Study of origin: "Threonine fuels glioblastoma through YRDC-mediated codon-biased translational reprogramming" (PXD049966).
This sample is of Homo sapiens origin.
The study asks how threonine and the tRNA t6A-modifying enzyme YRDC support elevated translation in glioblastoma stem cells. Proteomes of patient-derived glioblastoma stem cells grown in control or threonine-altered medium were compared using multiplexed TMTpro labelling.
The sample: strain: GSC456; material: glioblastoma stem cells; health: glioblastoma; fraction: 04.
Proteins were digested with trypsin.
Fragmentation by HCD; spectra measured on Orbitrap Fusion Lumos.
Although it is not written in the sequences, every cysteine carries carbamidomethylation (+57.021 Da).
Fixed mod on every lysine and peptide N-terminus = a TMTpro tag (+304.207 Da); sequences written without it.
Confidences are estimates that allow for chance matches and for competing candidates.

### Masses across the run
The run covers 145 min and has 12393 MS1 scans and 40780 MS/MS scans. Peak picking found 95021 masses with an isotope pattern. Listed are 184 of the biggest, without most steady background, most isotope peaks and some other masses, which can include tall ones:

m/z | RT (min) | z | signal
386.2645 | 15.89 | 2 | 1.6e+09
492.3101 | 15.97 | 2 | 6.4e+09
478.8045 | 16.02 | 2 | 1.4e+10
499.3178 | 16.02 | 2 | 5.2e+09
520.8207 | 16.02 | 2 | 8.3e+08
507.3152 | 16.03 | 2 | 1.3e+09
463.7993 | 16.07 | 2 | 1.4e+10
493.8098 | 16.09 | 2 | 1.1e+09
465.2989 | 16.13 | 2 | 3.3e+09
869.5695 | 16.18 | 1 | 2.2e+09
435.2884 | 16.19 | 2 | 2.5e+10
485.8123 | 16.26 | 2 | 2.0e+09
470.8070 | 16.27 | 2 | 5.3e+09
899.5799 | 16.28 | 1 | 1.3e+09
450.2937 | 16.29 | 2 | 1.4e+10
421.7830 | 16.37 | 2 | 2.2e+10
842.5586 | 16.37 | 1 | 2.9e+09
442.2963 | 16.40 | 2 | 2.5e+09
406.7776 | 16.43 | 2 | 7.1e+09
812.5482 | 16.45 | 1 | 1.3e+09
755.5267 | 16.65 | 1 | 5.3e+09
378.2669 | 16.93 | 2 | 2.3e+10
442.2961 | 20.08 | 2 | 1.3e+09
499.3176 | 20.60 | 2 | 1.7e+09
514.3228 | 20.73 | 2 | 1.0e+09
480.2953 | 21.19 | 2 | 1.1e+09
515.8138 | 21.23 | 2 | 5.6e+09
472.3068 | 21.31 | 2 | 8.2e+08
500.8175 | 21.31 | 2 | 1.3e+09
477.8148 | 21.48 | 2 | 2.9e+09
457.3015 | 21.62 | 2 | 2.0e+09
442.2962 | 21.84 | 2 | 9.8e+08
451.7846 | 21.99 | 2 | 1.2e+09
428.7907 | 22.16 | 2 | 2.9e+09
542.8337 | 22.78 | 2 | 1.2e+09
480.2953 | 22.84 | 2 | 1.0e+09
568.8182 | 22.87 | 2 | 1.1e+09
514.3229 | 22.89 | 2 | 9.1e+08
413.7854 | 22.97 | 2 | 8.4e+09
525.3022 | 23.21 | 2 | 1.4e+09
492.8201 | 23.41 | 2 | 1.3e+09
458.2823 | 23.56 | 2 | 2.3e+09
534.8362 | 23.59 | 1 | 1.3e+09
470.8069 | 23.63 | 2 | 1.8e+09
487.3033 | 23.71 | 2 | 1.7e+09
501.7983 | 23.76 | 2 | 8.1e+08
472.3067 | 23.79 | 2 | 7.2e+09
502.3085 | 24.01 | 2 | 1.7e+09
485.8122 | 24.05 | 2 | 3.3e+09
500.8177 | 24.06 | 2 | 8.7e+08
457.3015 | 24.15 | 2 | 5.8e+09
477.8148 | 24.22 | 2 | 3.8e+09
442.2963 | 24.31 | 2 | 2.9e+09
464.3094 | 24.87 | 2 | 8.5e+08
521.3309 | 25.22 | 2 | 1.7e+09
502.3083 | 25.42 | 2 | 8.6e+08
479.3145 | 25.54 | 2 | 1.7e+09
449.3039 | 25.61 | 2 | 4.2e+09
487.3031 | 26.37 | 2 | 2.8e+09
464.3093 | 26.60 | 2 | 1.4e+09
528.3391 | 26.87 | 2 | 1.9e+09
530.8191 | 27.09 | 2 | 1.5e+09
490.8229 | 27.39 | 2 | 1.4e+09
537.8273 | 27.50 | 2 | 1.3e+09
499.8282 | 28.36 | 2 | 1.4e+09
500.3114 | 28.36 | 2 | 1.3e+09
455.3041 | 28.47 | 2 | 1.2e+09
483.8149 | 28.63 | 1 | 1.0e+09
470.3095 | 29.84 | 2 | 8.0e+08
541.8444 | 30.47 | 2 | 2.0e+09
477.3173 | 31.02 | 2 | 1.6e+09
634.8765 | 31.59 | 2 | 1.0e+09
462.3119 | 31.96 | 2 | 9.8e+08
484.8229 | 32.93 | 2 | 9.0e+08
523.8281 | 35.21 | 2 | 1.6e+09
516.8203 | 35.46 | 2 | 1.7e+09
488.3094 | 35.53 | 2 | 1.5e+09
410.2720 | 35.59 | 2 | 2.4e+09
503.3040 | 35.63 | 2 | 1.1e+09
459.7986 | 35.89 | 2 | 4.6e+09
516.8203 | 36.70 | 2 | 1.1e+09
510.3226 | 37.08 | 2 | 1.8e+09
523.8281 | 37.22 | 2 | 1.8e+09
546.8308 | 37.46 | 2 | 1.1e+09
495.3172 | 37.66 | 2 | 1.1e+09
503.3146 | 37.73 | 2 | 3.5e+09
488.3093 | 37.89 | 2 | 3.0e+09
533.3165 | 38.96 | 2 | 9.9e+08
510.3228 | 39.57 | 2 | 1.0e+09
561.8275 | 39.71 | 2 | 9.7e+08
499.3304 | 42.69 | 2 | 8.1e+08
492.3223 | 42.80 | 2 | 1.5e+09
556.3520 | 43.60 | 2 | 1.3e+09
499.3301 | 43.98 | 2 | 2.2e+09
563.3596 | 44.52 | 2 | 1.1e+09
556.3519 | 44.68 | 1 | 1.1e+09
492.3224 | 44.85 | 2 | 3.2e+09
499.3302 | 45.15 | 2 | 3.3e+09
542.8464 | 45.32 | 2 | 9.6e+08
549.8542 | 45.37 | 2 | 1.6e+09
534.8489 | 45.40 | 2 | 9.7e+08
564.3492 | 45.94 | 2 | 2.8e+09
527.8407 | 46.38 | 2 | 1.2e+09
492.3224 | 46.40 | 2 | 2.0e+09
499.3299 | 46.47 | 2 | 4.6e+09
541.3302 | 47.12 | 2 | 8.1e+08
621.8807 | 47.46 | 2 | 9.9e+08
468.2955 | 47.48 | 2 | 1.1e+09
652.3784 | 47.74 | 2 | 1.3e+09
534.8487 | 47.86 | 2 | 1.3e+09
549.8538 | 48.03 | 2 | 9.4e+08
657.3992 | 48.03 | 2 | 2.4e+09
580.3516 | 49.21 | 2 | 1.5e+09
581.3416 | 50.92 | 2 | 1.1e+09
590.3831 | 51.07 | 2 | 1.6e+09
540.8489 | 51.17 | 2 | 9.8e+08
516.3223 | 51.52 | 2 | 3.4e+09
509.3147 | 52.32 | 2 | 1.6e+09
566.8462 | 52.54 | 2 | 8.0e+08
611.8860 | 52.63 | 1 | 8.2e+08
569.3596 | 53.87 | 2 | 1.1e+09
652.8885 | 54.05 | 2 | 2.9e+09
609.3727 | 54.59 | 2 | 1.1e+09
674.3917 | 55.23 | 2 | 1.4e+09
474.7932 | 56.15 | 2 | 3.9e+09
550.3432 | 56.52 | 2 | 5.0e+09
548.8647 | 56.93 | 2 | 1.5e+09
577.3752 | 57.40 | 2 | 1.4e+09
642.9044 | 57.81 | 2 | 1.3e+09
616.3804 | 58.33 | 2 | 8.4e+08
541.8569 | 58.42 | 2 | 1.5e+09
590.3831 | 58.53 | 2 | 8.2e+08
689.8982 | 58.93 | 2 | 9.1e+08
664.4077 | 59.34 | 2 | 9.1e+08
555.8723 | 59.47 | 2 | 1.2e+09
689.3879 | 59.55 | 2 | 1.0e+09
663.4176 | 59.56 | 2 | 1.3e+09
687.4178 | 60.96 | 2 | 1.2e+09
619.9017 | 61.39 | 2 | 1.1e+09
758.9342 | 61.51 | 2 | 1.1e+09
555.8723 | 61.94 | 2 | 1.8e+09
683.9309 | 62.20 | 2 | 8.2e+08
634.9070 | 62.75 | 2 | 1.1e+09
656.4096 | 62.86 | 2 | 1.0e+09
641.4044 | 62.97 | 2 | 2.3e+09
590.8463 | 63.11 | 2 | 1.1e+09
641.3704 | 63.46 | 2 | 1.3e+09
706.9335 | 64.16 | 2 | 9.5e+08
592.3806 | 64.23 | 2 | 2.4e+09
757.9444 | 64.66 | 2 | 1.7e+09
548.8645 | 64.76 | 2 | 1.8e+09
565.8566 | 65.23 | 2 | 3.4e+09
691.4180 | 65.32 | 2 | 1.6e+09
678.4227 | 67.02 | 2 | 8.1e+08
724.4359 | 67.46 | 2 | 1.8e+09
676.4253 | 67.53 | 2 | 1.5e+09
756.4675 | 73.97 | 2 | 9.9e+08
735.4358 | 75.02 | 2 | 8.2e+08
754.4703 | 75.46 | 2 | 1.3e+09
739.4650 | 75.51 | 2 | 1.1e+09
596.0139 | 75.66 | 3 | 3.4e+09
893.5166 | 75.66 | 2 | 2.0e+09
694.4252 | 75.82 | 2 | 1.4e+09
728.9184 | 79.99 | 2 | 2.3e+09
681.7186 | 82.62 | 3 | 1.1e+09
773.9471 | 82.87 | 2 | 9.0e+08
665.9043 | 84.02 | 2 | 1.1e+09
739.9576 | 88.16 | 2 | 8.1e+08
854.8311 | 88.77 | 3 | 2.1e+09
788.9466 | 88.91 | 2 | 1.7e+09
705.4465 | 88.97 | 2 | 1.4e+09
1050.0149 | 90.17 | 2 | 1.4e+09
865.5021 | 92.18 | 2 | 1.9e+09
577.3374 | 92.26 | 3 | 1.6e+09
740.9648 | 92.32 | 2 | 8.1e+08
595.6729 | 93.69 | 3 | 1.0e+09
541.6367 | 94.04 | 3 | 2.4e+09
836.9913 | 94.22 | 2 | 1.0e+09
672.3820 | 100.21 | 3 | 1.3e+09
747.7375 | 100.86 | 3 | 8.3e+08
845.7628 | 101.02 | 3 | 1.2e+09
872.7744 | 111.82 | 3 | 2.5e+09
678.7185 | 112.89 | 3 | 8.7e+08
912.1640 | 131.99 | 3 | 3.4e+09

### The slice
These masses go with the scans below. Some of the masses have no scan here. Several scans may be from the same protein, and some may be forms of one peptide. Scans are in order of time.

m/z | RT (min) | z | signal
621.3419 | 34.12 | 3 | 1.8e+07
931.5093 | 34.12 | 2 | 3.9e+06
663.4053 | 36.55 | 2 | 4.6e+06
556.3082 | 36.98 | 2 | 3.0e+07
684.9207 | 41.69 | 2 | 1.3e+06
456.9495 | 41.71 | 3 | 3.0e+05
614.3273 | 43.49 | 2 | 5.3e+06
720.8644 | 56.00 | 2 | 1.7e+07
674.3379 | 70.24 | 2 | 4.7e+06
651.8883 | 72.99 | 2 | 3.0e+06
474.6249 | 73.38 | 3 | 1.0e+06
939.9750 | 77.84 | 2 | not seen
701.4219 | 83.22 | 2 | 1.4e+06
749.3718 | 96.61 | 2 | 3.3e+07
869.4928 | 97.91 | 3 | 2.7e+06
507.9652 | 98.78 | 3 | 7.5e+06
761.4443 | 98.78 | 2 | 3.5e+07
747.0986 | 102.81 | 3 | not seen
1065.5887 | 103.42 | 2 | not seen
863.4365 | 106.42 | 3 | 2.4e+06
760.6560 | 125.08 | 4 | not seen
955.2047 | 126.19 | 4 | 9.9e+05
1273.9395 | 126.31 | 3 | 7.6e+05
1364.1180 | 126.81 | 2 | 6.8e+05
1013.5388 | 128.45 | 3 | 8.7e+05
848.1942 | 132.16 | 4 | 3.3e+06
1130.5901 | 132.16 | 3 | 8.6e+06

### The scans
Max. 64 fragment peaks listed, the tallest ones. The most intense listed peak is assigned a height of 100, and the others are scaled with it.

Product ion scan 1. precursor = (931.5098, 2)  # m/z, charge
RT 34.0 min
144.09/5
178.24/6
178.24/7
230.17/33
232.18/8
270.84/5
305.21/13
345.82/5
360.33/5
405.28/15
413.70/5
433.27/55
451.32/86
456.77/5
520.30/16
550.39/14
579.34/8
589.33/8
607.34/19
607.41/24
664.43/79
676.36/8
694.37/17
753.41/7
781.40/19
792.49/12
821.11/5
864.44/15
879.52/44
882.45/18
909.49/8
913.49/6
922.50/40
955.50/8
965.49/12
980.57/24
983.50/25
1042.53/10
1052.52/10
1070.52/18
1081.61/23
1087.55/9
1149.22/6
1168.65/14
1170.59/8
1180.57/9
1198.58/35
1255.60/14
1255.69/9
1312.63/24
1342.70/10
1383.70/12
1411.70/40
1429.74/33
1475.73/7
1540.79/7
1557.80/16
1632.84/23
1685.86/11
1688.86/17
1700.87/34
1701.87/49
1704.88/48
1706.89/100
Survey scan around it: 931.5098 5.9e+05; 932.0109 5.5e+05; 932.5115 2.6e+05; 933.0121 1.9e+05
Candidate sequences:
  QSSSSTTSQGGVK, 99%
From: Negative elongation factor E (NELFE, P18615)
Fragment assignments:
y1: 451.32
y4: 664.43
b1: 433.27
y6: 879.52
b12: 1411.70
prec-18^2+: 922.50
b9: 1198.58
y12: 1429.74
b7: 983.50
y7: 980.57
y3: 607.41
b11: 1312.63
y8: 1081.61
b5: 781.40
b3: 607.34
b6: 882.45
b8: 1070.52
b4: 694.37
b2: 520.30
a1: 405.28
b6-18: 864.44
b10: 1255.60
y9: 1168.65
y2: 550.39
cleaved tag: 305.21
a12: 1383.70
y5: 792.49
b7-18: 965.49
b8-18: 1052.52
y11: 1342.70
a8: 1042.53
b9-18: 1180.57
a7: 955.50
a3: 579.34
a9: 1170.59
b4-18: 676.36
b3-18: 589.33
a5: 753.41

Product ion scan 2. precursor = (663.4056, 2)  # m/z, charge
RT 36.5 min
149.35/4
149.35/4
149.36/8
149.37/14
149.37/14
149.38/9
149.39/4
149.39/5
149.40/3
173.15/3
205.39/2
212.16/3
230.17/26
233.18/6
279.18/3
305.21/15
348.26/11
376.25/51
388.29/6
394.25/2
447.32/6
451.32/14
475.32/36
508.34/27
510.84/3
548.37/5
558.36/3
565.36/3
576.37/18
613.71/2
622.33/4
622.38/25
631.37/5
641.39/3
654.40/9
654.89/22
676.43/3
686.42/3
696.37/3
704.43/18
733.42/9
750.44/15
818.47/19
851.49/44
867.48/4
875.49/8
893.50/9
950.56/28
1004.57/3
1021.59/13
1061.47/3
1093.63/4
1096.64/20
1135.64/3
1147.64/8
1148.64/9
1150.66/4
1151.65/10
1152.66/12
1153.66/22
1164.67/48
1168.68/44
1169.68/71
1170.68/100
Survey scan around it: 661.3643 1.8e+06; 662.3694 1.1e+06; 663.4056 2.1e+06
Candidate sequences:
  AVTQNGK, 99%
From: Forkhead box protein K1 (FOXK1, P85037)
Fragment assignments:
b1: 376.25
y5: 851.49
b2: 475.32
y6: 950.56
y2: 508.34
y3: 622.38
prec-17^2+: 654.89
b5: 818.47
b4: 704.43
b3: 576.37
y4: 750.44
cleaved tag: 305.21
y1: 451.32
a1: 348.26
prec-18^2+: 654.40
y4-17: 733.42
b6: 875.49
a2: 447.32
a3: 548.37
a4: 676.43
b4-18: 686.42
b3-18: 558.36

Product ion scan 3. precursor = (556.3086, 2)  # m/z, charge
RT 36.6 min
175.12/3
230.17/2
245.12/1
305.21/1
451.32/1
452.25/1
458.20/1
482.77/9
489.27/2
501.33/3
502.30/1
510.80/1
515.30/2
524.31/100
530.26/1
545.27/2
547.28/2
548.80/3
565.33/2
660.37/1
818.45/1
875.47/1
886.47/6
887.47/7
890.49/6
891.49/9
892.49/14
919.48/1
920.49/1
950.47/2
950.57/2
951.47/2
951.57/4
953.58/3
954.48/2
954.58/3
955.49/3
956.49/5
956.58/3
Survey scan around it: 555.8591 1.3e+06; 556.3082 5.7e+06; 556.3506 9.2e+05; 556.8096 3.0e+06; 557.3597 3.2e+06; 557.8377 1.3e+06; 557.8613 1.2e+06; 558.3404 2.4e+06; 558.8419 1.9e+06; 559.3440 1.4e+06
Candidate sequences:
  M[Oxidation]LPSTSR, 90%
From: 26S proteasome non-ATPase regulatory subunit 3 (PSMD3, O43242)
Fragment assignments:
prec-64^2+: 524.31
b2-64: 501.33
y1: 175.12
b2: 565.33
y5: 547.28
y5-17: 530.26
y6: 660.37
y2-17: 245.12
b1: 452.25
cleaved tag: 305.21
b6-18 13C: 920.49
b6-18: 919.48

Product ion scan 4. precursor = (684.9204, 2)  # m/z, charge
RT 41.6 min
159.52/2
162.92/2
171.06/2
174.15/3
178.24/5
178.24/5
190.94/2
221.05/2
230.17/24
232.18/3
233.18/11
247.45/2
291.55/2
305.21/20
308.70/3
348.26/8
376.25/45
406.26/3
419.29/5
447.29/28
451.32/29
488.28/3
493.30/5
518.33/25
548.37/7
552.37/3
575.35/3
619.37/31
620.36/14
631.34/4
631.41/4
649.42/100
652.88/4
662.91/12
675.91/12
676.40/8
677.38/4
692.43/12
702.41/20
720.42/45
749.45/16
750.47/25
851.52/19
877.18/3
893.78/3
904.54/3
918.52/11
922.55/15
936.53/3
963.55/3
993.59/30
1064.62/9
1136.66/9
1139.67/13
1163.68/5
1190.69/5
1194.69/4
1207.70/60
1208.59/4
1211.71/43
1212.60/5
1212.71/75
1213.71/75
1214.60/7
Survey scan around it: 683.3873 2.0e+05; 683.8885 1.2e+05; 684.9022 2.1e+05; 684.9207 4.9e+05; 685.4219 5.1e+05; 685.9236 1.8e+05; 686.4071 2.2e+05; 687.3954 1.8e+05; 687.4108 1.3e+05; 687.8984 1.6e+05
Candidate sequences:
  AAATTPTK, 99%
From: Synaptopodin (SYNPO, Q8N3V7)
Fragment assignments:
y3: 649.42
b1: 376.25
b5: 720.42
b4: 619.37
y7: 993.59
y1: 451.32
b2: 447.29
b3: 518.33
y4: 750.47
cleaved tag: 305.21
b5-18: 702.41
y5: 851.52
y6: 922.55
a5: 692.43
prec-18^2+: 675.91
b7: 918.52
a1: 348.26
a2: 419.29
y3-18: 631.41
y6-18: 904.54
y2: 552.37

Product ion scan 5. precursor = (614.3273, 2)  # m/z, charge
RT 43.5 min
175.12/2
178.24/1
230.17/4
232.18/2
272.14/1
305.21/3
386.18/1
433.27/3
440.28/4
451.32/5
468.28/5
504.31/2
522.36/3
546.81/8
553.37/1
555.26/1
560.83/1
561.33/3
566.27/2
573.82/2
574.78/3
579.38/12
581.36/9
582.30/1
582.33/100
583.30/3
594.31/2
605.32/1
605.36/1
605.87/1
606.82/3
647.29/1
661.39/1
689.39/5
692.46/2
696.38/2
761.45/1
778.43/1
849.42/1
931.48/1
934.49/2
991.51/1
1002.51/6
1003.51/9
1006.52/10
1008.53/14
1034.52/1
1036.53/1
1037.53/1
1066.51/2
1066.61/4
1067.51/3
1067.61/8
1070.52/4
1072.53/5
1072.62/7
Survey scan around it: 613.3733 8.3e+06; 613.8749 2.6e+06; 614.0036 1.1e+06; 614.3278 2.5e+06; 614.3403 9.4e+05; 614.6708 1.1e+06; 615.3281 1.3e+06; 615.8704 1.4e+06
Candidate sequences:
  YLPM[Oxidation]NNR, 90%
From: Constitutive coactivator of PPAR-gamma-like protein 2 (FAM120C, Q9NX05)
Fragment assignments:
prec-64^2+: 582.33
b2: 581.36
b1: 468.28
a1: 440.28
y5-64: 583.30
cleaved tag: 305.21
y1: 175.12
y6-64: 696.38
prec-18^2+: 605.32
y5: 647.29
b6-17 13C: 1037.53
y3-17: 386.18
b4-64: 761.45
b6-17: 1036.53
y2-17: 272.14
a2: 553.37

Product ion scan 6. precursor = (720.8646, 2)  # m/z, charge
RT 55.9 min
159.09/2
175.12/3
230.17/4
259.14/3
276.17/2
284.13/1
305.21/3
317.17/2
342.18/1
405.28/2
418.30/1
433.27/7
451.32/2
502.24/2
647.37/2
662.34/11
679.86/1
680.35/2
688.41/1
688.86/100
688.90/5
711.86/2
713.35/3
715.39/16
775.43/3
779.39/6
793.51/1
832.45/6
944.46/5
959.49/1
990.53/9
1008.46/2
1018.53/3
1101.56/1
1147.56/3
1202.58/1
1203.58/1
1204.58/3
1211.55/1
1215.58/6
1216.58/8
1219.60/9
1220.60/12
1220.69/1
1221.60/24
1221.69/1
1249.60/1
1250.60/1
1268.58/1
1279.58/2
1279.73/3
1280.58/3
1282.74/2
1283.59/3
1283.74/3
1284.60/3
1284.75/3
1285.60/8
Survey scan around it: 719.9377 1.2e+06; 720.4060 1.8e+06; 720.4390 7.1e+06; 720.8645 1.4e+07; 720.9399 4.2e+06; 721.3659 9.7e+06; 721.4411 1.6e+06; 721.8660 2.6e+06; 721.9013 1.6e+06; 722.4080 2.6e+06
Candidate sequences:
  QGGDLGWM[Oxidation]TR, 99%
From: Peptidyl-prolyl cis-trans isomerase NIMA-interacting 4 (PIN4, Q9Y237)
Fragment assignments:
prec-64^2+: 688.86
y6-64: 715.39
b4: 662.34
a7: 990.53
b1: 433.27
b6: 832.45
y6: 779.39
y9-64: 944.46
y2-17: 259.14
b8-18: 1147.56
y1: 175.12
b7: 1018.53
cleaved tag: 305.21
b5: 775.43
immonium W: 159.09
prec-18^2+: 711.86
y9: 1008.46
a1: 405.28
y2: 276.17
b8-64: 1101.56

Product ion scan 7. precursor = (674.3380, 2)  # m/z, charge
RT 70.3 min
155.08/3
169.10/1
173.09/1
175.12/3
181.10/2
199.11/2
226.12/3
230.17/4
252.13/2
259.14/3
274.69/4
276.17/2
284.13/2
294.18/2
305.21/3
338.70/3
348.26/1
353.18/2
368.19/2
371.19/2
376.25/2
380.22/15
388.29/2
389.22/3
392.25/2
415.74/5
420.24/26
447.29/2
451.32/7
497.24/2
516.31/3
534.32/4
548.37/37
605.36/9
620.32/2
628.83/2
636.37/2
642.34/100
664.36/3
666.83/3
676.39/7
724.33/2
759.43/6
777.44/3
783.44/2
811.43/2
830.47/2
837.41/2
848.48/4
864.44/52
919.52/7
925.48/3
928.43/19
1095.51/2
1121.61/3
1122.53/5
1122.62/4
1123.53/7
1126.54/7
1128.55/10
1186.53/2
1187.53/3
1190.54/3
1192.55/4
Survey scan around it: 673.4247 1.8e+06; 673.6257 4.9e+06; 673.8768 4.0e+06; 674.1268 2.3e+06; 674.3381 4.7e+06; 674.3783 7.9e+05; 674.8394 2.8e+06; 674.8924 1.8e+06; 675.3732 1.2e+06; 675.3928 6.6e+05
Candidate sequences:
  DPFFGGM[Oxidation]TR, 90%
From: HCLS1-associated protein X-1 (HAX1, O00165)
Fragment assignments:
prec-64^2+: 642.34
y8-64: 864.44
b1: 420.24
y8: 928.43
y1: 175.12
b3: 664.36
cleaved tag: 305.21
y2-17: 259.14
b6: 925.48
a1: 392.25
a4: 783.44
a3: 636.37
b4: 811.43
y2: 276.17

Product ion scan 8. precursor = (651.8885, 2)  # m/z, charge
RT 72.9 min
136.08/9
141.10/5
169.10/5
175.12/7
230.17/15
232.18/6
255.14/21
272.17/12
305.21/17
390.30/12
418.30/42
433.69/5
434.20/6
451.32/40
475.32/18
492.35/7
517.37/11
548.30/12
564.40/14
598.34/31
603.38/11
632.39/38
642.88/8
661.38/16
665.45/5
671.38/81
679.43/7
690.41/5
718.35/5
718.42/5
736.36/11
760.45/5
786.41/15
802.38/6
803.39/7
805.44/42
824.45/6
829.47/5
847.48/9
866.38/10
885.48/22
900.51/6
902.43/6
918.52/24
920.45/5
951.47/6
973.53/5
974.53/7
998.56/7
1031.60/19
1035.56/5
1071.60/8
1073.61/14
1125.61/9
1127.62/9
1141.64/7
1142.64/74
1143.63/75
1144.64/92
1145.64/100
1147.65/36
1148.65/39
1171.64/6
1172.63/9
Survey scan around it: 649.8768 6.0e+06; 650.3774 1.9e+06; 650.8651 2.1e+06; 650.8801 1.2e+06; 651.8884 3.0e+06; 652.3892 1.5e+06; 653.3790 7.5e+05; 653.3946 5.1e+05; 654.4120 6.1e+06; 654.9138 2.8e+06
Candidate sequences:
  LVDAGSALPR, 99%
From: Constitutive coactivator of PPAR-gamma-like protein 2 (FAM120C, Q9NX05)
Fragment assignments:
y7: 671.38
b1: 418.30
b3: 632.39
b7: 918.52
y9: 885.48
y2-17: 255.14
b8: 1031.60
cleaved tag: 305.21
y8: 786.41
y2: 272.17
a1: 390.30
b2: 517.37
b6: 847.48
prec-18^2+: 642.88
y1: 175.12
b7-18: 900.51
b5: 760.45
b6-18: 829.47

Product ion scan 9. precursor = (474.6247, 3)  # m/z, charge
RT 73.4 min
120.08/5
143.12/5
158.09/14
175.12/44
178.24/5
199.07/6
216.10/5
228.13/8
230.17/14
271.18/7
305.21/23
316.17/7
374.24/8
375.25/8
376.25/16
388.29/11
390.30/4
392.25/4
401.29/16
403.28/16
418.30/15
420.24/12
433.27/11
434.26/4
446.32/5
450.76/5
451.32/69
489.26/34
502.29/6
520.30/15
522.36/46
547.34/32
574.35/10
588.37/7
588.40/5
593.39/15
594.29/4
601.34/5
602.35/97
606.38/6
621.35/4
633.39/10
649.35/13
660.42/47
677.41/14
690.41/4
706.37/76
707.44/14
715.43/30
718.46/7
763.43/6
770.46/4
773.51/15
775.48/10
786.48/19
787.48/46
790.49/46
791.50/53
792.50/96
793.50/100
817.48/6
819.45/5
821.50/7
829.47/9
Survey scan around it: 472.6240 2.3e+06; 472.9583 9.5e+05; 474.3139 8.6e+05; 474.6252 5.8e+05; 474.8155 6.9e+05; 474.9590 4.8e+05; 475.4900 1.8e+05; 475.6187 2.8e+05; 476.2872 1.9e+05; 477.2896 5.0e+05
Candidate sequences: unidentified

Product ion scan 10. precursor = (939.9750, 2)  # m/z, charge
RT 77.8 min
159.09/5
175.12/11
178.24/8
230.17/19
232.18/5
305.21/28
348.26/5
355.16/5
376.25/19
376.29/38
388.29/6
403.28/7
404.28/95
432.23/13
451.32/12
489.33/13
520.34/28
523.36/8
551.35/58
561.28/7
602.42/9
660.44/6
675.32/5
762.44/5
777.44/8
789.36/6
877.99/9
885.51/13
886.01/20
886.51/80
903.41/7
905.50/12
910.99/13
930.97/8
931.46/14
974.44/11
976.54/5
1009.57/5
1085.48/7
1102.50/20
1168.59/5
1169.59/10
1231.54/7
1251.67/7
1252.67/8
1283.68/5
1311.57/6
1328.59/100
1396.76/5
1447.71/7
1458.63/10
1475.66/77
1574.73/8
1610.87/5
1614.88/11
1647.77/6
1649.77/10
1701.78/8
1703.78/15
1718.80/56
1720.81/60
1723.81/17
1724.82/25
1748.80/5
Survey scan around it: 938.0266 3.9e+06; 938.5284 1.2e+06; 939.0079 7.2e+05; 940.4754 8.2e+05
Candidate sequences:
  VFPEQANNNEWAR, 99%
From: 26S proteasome non-ATPase regulatory subunit 3 (PSMD3, O43242)
Fragment assignments:
y11: 1328.59
b1: 404.28
y12: 1475.66
b2: 551.35
a1: 376.29
cleaved tag: 305.21
y9: 1102.50
prec-17^2+: 931.46
y3: 432.23
b5: 905.50
y8: 974.44
y1: 175.12
y12-17: 1458.63
prec-18^2+: 930.97
a2: 523.36
b4: 777.44
y9-17: 1085.48
b10: 1447.71
y10: 1231.54
y4: 561.28
y7: 903.41
y6: 789.36
y11-17: 1311.57
immonium W: 159.09
y5: 675.32
b6: 976.54
PEQ internal: 355.16

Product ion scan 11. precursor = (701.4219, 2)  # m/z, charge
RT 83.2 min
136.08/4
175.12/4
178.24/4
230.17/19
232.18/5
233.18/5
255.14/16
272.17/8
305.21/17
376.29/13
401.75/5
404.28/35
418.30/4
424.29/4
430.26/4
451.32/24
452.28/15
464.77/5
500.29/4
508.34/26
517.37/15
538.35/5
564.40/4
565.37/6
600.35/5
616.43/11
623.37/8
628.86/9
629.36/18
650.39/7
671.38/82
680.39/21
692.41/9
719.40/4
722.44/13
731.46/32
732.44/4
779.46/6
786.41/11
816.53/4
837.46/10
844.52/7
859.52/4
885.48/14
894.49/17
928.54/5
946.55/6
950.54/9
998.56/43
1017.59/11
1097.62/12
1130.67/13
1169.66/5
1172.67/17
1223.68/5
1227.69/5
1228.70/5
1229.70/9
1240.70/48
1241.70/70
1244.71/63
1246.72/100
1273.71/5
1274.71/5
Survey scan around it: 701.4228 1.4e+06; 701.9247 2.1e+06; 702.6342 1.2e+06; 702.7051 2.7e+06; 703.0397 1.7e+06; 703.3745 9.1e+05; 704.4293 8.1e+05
Compared with scan 8, this peptide measures about 99.07 Da heavier. Recurring here: scan 8's y1, y2, y7, y8 and y9. Shifted by that mass: that scan's b1 to 517.37 (b2 here), b2 to 616.43 (b3 here), b3 to 731.46 (b4 here), b5 to 859.52 (b6 here), b6 to 946.55 (b7 here).
Candidate sequences:
  VLVDAGSALPR, 99%
From: Constitutive coactivator of PPAR-gamma-like protein 2 (FAM120C, Q9NX05)
Fragment assignments:
y7: 671.38
y10: 998.56
b1: 404.28
b4: 731.46
cleaved tag: 305.21
y2-17: 255.14
b2: 517.37
y9: 885.48
b9: 1130.67
a1: 376.29
y8: 786.41
b8: 1017.59
b3: 616.43
prec-18^2+: 692.41
y2: 272.17
b7: 946.55
y6: 600.35
b7-18: 928.54
y1: 175.12
b6: 859.52

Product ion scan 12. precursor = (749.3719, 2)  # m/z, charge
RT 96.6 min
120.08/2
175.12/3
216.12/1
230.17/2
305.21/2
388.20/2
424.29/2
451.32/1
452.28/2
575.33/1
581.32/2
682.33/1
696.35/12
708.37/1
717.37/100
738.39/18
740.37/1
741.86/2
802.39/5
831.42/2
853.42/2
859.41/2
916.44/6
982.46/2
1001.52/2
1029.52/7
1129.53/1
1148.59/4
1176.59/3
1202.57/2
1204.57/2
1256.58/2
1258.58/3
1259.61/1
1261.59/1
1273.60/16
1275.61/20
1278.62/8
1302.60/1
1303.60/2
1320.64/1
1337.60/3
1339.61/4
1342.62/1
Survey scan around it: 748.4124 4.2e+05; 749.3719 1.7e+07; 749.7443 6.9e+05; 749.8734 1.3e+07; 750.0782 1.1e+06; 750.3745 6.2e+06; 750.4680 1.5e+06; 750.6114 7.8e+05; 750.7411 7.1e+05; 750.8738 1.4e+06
Candidate sequences:
  FEDYGLFM[Oxidation]R, 99%
From: Heat shock protein 75 kDa, mitochondrial (TRAP1, Q12931)
Fragment assignments:
prec-64^2+: 717.37
y6-64: 738.39
b3: 696.35
b6: 1029.52
b5: 916.44
y6: 802.39
a7: 1148.59
y1: 175.12
b7: 1176.59
b1: 452.28
a6: 1001.52
y7-64: 853.42
immonium F: 120.08
a4: 831.42
b2: 581.32
y8-64: 982.46
a1: 424.29
b4: 859.41
cleaved tag: 305.21
prec-18^2+: 740.37
y5-64: 575.33

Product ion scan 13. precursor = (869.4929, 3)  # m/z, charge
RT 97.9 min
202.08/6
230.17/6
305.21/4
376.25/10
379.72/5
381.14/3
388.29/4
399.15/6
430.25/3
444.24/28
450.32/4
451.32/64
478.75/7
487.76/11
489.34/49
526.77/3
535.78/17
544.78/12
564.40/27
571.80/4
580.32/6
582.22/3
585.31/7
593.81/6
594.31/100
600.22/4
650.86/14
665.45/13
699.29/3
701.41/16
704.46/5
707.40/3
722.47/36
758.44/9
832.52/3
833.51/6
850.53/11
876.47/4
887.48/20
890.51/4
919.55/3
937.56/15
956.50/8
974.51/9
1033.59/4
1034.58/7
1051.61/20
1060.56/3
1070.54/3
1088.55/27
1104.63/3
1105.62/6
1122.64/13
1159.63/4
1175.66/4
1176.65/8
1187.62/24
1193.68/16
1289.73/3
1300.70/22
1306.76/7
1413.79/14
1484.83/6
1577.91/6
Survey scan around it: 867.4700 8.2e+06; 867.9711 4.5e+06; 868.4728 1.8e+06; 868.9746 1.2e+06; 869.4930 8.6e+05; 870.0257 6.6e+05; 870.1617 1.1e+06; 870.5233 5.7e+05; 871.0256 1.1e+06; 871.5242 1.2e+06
Candidate sequences:
  ALPDGESNVLIAANSQGTIK, 99%
From: E3 ubiquitin-protein ligase COP1 (COP1, Q8NHY2)
Fragment assignments:
y1: 451.32
b2: 489.34
y4: 722.47
y2: 564.40
b8: 1088.55
b9: 1187.62
b10: 1300.70
b6: 887.48
y7: 1051.61
b4: 701.41
y9: 1193.68
y6: 937.56
b11: 1413.79
y8: 1122.64
y3: 665.45
y5: 850.53
b1: 376.25
b7: 974.51
b5: 758.44
y9-17: 1176.65
b7-18: 956.50
y10: 1306.76
y7-17: 1034.58
y8-17: 1105.62
PDGE internal: 399.15
y5-17: 833.51
SN internal: 202.08
b12: 1484.83
y4-18: 704.46
y9-18: 1175.66
PDGESN internal: 600.22
cleaved tag: 305.21
a9: 1159.63
y7-18: 1033.59
y8-18: 1104.63
y10-17: 1289.73
y6-18: 919.55
y5-18: 832.52
a8: 1060.56
b8-18: 1070.54

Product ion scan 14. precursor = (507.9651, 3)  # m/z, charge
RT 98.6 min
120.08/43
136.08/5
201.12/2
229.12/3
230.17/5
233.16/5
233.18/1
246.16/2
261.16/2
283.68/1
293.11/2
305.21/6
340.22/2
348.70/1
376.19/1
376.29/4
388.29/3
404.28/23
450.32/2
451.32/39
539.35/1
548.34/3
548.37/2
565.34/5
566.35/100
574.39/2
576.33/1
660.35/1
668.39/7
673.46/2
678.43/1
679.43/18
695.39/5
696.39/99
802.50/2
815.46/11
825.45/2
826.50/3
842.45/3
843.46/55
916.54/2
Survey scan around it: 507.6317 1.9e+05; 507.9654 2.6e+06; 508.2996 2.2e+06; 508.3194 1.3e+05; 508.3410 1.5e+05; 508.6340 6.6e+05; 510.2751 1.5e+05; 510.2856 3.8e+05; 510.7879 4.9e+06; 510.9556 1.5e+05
Candidate sequences:
  VYEFLDK, 99%
From: 26S proteasome non-ATPase regulatory subunit 3 (PSMD3, O43242)
Fragment assignments:
y2: 566.35
b3: 696.39
b4: 843.46
immonium F: 120.08
y1: 451.32
b1: 404.28
y3: 679.43
a4: 815.46
a3: 668.39
cleaved tag: 305.21
FL-28 internal: 233.16
immonium Y: 136.08
a1: 376.29
y4: 826.50
LD internal: 229.12
y2-18: 548.34
YE internal: 293.11
FL internal: 261.16
LD-28 internal: 201.12
b4-18: 825.45
y3^2+: 340.22
FLD internal: 376.19
a2: 539.35
y2^2+: 283.68

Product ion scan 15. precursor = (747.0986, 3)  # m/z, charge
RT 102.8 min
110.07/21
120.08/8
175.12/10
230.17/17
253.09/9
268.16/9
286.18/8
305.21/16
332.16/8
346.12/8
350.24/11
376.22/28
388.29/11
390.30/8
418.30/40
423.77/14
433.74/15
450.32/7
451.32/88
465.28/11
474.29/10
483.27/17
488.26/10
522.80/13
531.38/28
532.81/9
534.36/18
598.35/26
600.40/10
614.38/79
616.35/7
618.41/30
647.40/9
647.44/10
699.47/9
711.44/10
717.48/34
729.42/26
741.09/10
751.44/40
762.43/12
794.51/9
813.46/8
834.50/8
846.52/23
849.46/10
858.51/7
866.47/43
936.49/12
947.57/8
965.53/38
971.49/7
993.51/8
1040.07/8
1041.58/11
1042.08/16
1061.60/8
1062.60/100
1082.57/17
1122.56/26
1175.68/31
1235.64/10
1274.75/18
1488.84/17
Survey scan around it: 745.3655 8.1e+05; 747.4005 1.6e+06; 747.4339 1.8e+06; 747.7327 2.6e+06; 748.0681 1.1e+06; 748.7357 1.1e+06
Candidate sequences:
  LISVETDIVVDHYK, 99%
From: Heat shock protein 75 kDa, mitochondrial (TRAP1, Q12931)
Fragment assignments:
b7: 1062.60
y1: 451.32
y2: 614.38
y4: 866.47
b1: 418.30
y3: 751.44
y5: 965.53
b4: 717.48
b8: 1175.68
b3: 618.41
b2: 531.38
y3^2+: 376.22
b5: 846.52
immonium H: 110.07
b9: 1274.75
y5^2+: 483.27
b11: 1488.84
cleaved tag: 305.21
y4^2+: 433.74
b3-18: 600.40
prec-18^3+: 741.09
y6^2+: 532.81
DH internal: 253.09
b4-18: 699.47
a1: 390.30
b12^2+: 813.46
ETD internal: 346.12
b6: 947.57

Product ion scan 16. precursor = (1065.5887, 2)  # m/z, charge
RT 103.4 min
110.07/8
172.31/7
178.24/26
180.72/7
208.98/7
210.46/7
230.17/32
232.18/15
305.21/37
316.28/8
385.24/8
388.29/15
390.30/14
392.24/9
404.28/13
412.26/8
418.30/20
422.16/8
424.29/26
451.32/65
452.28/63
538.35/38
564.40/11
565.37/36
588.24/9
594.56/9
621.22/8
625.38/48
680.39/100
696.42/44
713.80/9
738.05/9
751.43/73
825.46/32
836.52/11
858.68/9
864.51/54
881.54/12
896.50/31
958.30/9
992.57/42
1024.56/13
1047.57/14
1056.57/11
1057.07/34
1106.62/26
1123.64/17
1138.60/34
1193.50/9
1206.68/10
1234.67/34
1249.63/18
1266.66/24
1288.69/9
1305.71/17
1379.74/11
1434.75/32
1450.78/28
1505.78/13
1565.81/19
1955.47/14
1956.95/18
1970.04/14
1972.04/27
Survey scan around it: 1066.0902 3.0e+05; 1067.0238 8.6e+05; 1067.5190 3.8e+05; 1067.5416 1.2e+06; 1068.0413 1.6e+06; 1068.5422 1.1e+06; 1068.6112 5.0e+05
Candidate sequences:
  FLDALQNQAEASSK, 99%
From: Heat shock protein 75 kDa, mitochondrial (TRAP1, Q12931)
Fragment assignments:
b3: 680.39
b4: 751.43
y1: 451.32
b1: 452.28
b5: 864.51
y3: 625.38
y4: 696.42
b6: 992.57
y2: 538.35
cleaved tag: 305.21
b2: 565.37
prec-17^2+: 1057.07
y8: 1138.60
b8: 1234.67
y5: 825.46
b10: 1434.75
y6: 896.50
y11: 1450.78
a1: 424.29
b7: 1106.62
y9: 1266.66
y12: 1565.81
y9-17: 1249.63
b9: 1305.71
b11: 1505.78
y7: 1024.56
a5: 836.52
prec-18^2+: 1056.57
y10: 1379.74
a8: 1206.68
b9-17: 1288.69

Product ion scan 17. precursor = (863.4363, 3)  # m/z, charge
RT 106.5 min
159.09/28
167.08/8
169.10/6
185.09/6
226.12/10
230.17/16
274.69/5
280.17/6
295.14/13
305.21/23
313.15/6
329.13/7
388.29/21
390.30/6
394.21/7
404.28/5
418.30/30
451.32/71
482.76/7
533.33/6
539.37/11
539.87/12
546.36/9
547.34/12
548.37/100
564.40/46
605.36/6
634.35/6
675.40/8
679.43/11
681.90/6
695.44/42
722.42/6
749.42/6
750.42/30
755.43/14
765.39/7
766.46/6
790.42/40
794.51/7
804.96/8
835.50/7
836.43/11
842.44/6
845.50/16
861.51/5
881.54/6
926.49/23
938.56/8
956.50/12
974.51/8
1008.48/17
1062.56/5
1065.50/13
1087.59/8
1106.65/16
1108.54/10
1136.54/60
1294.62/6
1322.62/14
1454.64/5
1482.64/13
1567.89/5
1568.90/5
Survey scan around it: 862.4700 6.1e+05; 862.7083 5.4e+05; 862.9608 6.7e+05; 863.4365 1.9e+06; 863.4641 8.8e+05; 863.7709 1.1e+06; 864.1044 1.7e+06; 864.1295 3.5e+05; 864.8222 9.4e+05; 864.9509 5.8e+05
Candidate sequences:
  LESSDGDGAWCPAGSVFPK, 99%
From: Epithelial discoidin domain-containing receptor 1 (DDR1, Q08345)
Fragment assignments:
y2: 548.37
y1: 451.32
b9: 1136.54
y3: 695.44
b1: 418.30
immonium W: 159.09
cleaved tag: 305.21
b7: 1008.48
y8: 1106.65
b10: 1322.62
b11: 1482.64
b8: 1065.50
b2: 547.34
b5: 836.43
PAG internal: 226.12
a9: 1108.54
y6: 938.56
CPA internal: 329.13
y4: 794.51
a1: 390.30
y5: 881.54
PA internal: 169.10
PAGS internal: 313.15
a10: 1294.62
a11: 1454.64
y2^2+: 274.69

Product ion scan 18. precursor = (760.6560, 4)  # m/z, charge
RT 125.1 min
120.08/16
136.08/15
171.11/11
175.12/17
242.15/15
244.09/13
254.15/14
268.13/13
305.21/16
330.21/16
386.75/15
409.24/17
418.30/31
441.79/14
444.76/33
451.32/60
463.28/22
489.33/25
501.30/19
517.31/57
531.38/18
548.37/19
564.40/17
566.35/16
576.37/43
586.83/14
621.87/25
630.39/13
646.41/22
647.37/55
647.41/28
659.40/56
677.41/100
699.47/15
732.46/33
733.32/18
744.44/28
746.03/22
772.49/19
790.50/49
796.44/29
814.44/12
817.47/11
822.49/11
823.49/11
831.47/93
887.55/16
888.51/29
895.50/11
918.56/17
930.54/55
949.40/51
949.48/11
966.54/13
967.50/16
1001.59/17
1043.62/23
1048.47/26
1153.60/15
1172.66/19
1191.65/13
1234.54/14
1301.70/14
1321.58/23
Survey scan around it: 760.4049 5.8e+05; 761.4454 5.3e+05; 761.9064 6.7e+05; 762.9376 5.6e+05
Candidate sequences:
  GTITIQDTGIGM[Oxidation]TQEELVSNLGTIAR isolated at M+1, 99%
From: Heat shock protein 75 kDa, mitochondrial (TRAP1, Q12931)
Fragment assignments:
b4: 677.41
y8: 831.47
y5: 517.31
b4-18: 659.40
y9: 930.54
b5: 790.50
b3: 576.37
y7: 744.44
y10: 1043.62
b2: 463.28
y11: 1172.66
a3: 548.37
b5-18: 772.49
b6: 918.56
y1: 175.12
cleaved tag: 305.21
IQ internal: 242.15
y12: 1301.70
y6: 630.39
QD internal: 244.09
b9: 1191.65
y8-17: 814.44
GI internal: 171.11

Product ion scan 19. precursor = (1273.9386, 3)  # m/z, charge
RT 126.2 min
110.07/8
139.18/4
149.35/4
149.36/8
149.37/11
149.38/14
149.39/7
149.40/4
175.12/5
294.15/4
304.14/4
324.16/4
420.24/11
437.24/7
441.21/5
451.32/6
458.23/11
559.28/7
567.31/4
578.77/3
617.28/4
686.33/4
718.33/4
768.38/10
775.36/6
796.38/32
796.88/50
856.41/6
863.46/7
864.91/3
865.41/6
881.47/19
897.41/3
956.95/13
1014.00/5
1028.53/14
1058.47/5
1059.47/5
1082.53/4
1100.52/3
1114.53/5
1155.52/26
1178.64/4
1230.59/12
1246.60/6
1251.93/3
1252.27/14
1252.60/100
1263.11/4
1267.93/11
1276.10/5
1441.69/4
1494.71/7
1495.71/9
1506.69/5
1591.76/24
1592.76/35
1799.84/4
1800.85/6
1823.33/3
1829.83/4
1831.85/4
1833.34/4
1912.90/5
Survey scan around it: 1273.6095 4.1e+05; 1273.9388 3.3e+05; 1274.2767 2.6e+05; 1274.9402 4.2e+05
Candidate sequences:
  DFNSIFSDM[Oxidation]GAWTLPSHPPELPGPESETPGER isolated at M+2, 75%
  DFNSIFSDMGAW[Oxidation]TLPSHPPELPGPESETPGER isolated at M+2, 25%
The fragments leave the site open.
From: HCLS1-associated protein X-1 (HAX1, O00165)
Fragment assignments, taking the likeliest candidate:
prec-64^3+ 13C2: 1252.60
y15^2+ 13C: 796.88
y15 13C: 1592.76
y15^2+: 796.38
y11: 1155.52
y15: 1591.76
b5: 881.47
b6: 1028.53
prec-64^3+ 13C: 1252.27
y18^2+: 956.95
b8: 1230.59
y4: 458.23
b1: 420.24
b4: 768.38
y14 13C: 1495.71
immonium H: 110.07
PPEL internal: 437.24
y14: 1494.71
y5: 559.28
b5-18: 863.46
y7: 775.36
y16^2+ 13C: 865.41
y16-17^2+: 856.41
y18: 1912.90
y10 13C: 1059.47
y10: 1058.47
y4-17: 441.21
y1: 175.12
b11-64: 1441.69
b2: 567.31
PPE internal: 324.16
prec-64^3+: 1251.93
y16^2+: 864.91

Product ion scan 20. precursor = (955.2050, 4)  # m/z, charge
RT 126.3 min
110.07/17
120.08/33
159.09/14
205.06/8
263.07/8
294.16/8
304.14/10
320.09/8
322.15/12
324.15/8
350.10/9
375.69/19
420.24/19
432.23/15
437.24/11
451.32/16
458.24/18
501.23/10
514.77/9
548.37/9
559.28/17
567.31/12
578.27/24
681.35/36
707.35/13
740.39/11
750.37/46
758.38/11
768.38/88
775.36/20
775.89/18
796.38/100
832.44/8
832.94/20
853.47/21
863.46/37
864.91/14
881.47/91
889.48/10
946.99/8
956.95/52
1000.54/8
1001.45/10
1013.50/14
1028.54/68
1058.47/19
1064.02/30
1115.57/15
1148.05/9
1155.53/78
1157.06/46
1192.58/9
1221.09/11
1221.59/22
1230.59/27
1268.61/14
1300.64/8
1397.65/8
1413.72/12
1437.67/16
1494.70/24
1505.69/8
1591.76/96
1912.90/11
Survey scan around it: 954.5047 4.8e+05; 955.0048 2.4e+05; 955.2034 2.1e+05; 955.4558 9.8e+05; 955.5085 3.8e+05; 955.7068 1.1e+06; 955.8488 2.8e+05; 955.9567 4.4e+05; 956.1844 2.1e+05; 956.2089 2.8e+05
Candidate sequences:
  DFNSIFSDM[Oxidation]GAWTLPSHPPELPGPESETPGER, 99%
From: HCLS1-associated protein X-1 (HAX1, O00165)
Fragment assignments:
y15^2+: 796.38
y15: 1591.76
b5: 881.47
b4: 768.38
y11: 1155.53
b6: 1028.54
y18^2+: 956.95
b4-18: 750.37
y21^2+: 1157.06
b5-18: 863.46
b3: 681.35
immonium F: 120.08
y20^2+: 1064.02
b8: 1230.59
y14: 1494.70
y11^2+: 578.27
y23^2+ 13C: 1221.59
a5: 853.47
y7: 775.36
b1: 420.24
y10: 1058.47
y4: 458.24
y5: 559.28
immonium H: 110.07
b7: 1115.57
immonium W: 159.09
y19^2+: 1013.50
y12: 1268.61
y16^2+: 864.91
b2: 567.31
PSH internal: 322.15
y18: 1912.90
PPEL internal: 437.24
y23^2+: 1221.09
a4: 740.39
y9^2+: 501.23
PSH-18 internal: 304.14
y9: 1001.45
SDM[Oxidation] internal: 350.10
y21-18^2+: 1148.05
y22^2+: 1192.58
y13: 1397.65
DM[Oxidation] internal: 263.07
PPE internal: 324.15
a6: 1000.54
b11: 1505.69
DM[Oxidation]G internal: 320.09
M[Oxidation]G internal: 205.06

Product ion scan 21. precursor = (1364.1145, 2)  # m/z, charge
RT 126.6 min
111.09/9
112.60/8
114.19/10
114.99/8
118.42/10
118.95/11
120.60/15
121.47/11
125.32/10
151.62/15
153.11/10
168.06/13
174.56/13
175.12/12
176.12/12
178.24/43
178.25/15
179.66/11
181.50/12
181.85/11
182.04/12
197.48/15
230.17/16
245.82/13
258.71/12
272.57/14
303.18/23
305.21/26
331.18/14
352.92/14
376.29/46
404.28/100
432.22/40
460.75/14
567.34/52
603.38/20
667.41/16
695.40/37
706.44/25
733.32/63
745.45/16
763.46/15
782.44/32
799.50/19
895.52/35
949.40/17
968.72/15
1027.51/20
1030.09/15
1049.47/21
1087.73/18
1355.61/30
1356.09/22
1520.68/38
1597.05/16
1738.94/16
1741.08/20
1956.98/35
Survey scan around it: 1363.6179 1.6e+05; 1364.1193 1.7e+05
Candidate sequences: none found

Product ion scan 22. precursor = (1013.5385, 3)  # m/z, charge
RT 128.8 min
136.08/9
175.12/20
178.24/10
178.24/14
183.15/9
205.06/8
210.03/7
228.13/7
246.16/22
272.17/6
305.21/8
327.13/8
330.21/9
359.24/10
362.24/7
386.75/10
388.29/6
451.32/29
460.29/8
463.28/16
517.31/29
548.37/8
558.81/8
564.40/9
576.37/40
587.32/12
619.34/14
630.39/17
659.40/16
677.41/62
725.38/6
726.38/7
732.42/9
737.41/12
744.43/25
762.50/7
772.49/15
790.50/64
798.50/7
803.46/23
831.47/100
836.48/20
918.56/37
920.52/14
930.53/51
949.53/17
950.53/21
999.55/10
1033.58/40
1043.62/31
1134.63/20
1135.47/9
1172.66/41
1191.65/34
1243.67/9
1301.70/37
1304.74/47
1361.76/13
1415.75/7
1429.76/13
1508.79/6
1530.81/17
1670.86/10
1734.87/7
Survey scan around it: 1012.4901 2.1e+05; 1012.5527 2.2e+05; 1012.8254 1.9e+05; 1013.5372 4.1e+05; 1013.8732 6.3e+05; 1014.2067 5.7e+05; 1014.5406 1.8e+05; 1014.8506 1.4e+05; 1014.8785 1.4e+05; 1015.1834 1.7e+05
Candidate sequences:
  GTITIQDTGIGM[Oxidation]TQEELVSNLGTIAR, 99%
From: Heat shock protein 75 kDa, mitochondrial (TRAP1, Q12931)
Fragment assignments:
y8: 831.47
b5: 790.50
b4: 677.41
y9: 930.53
b10: 1304.74
y11: 1172.66
b3: 576.37
b7: 1033.58
y12: 1301.70
b6: 918.56
b9: 1191.65
y10: 1043.62
y5: 517.31
y7: 744.43
y2: 246.16
y1: 175.12
b8: 1134.63
y6: 630.39
y14: 1530.81
b2: 463.28
b4-18: 659.40
b5-18: 772.49
y13: 1429.76
b11: 1361.76
y3: 359.24
y16-64: 1670.86
y4: 460.29
cleaved tag: 305.21
a3: 548.37
GM[Oxidation] internal: 205.06
b1: 362.24
y16: 1734.87
NL internal: 228.13
a5: 762.50
b12: 1508.79

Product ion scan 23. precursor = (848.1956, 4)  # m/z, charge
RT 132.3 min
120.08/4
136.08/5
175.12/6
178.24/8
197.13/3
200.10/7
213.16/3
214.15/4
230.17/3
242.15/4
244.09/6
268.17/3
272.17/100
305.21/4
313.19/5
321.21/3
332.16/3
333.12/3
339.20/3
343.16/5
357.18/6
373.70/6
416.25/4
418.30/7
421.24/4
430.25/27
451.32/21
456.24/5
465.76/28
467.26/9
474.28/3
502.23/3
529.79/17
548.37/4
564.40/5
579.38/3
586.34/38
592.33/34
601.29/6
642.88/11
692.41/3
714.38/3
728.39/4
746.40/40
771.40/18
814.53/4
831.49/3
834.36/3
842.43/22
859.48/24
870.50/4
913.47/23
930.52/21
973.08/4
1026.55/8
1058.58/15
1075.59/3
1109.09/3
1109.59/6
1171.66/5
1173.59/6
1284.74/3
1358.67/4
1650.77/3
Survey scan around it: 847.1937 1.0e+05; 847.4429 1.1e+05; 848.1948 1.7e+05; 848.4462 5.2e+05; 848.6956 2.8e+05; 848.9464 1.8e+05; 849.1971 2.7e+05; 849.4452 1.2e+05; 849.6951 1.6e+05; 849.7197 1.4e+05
Candidate sequences:
  ASEPGLAQLLVDQIYENAM[Oxidation]IAAGLVDDPR, 99%
From: Heat shock protein 75 kDa, mitochondrial (TRAP1, Q12931)
Fragment assignments:
y2: 272.17
b5: 746.40
b3: 592.33
b6: 859.48
y9: 913.47
y8: 842.43
b7: 930.52
y7: 771.40
b8: 1058.58
PGLAQ internal: 467.26
y10: 1026.55
AQ internal: 200.10
DQI internal: 357.18
y5: 601.29
y1: 175.12
y11: 1173.59
DQ internal: 244.09
y11-64: 1109.59
VDQ internal: 343.16
immonium Y: 136.08
LAQ internal: 313.19
LVDQ internal: 456.24
b9: 1171.66
QL internal: 242.15
cleaved tag: 305.21
y13: 1358.67
QL-28 internal: 214.15
b5-18: 728.39
LV internal: 213.16
y4: 502.23
PGL internal: 268.17
PGLA internal: 339.20
y15: 1650.77
AM[Oxidation]I internal: 332.16
b10: 1284.74
NAM[Oxidation] internal: 333.12
y6: 714.38
a6: 831.49

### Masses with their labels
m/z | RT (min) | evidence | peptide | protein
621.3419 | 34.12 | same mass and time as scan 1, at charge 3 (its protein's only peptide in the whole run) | QSSSSTTSQGGVK | NELFE (rests on one peptide)
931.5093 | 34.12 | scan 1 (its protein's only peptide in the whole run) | QSSSSTTSQGGVK | NELFE (rests on one peptide)
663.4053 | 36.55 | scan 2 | AVTQNGK | FOXK1
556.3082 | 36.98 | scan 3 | M[Oxidation]LPSTSR | PSMD3
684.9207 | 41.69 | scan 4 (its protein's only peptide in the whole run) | AAATTPTK | SYNPO (rests on one peptide)
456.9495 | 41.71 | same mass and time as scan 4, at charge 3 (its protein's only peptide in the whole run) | AAATTPTK | SYNPO (rests on one peptide)
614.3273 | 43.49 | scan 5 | YLPM[Oxidation]NNR | FAM120C
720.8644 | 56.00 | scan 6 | QGGDLGWM[Oxidation]TR | PIN4
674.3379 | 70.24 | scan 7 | DPFFGGM[Oxidation]TR | HAX1
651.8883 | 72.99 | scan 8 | LVDAGSALPR | FAM120C
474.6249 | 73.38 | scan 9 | unknown | -
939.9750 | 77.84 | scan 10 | VFPEQANNNEWAR | PSMD3
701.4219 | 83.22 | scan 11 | VLVDAGSALPR | FAM120C
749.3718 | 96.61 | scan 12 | FEDYGLFM[Oxidation]R | TRAP1
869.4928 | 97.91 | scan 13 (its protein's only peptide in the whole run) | ALPDGESNVLIAANSQGTIK | COP1 (rests on one peptide)
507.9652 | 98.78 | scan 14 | VYEFLDK | PSMD3
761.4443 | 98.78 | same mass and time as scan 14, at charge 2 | VYEFLDK | PSMD3
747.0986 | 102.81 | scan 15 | LISVETDIVVDHYK | TRAP1
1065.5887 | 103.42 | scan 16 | FLDALQNQAEASSK | TRAP1
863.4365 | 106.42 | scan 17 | LESSDGDGAWCPAGSVFPK | DDR1
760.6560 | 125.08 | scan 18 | GTITIQDTGIGM[Oxidation]TQEELVSNLGTIAR isolated at M+1 | TRAP1
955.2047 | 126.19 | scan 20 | DFNSIFSDM[Oxidation]GAWTLPSHPPELPGPESETPGER | HAX1
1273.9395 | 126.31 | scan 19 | DFNSIFSDM[Oxidation]GAWTLPSHPPELPGPESETPGER isolated at M+2 (site uncertain) | HAX1
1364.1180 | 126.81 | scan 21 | unknown | -
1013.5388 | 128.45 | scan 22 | GTITIQDTGIGM[Oxidation]TQEELVSNLGTIAR | TRAP1
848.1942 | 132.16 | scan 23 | ASEPGLAQLLVDQIYENAM[Oxidation]IAAGLVDDPR | TRAP1
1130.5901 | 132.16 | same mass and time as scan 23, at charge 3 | ASEPGLAQLLVDQIYENAM[Oxidation]IAAGLVDDPR | TRAP1

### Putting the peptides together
- Scans 3, 10 and 14: 3 peptides of 26S proteasome non-ATPase regulatory subunit 3 (PSMD3, O43242). These scans cover residues 100-106, 217-223 and 275-287 of its 534 residues.
- Scans 5, 8 and 11: 3 peptides of Constitutive coactivator of PPAR-gamma-like protein 2 (FAM120C, Q9NX05). These scans cover residues 118-128 and 1071-1077 of its 1096 residues.
- Scans 7, 19 and 20: 2 peptides of HCLS1-associated protein X-1 (HAX1, O00165). These scans cover residues 21-29 and 87-118 of its 279 residues.
- Scans 12, 15, 16, 18, 22 and 23: 5 peptides of Heat shock protein 75 kDa, mitochondrial (TRAP1, Q12931). These scans cover residues 152-177, 183-196, 441-449, 547-560 and 659-687 of its 704 residues.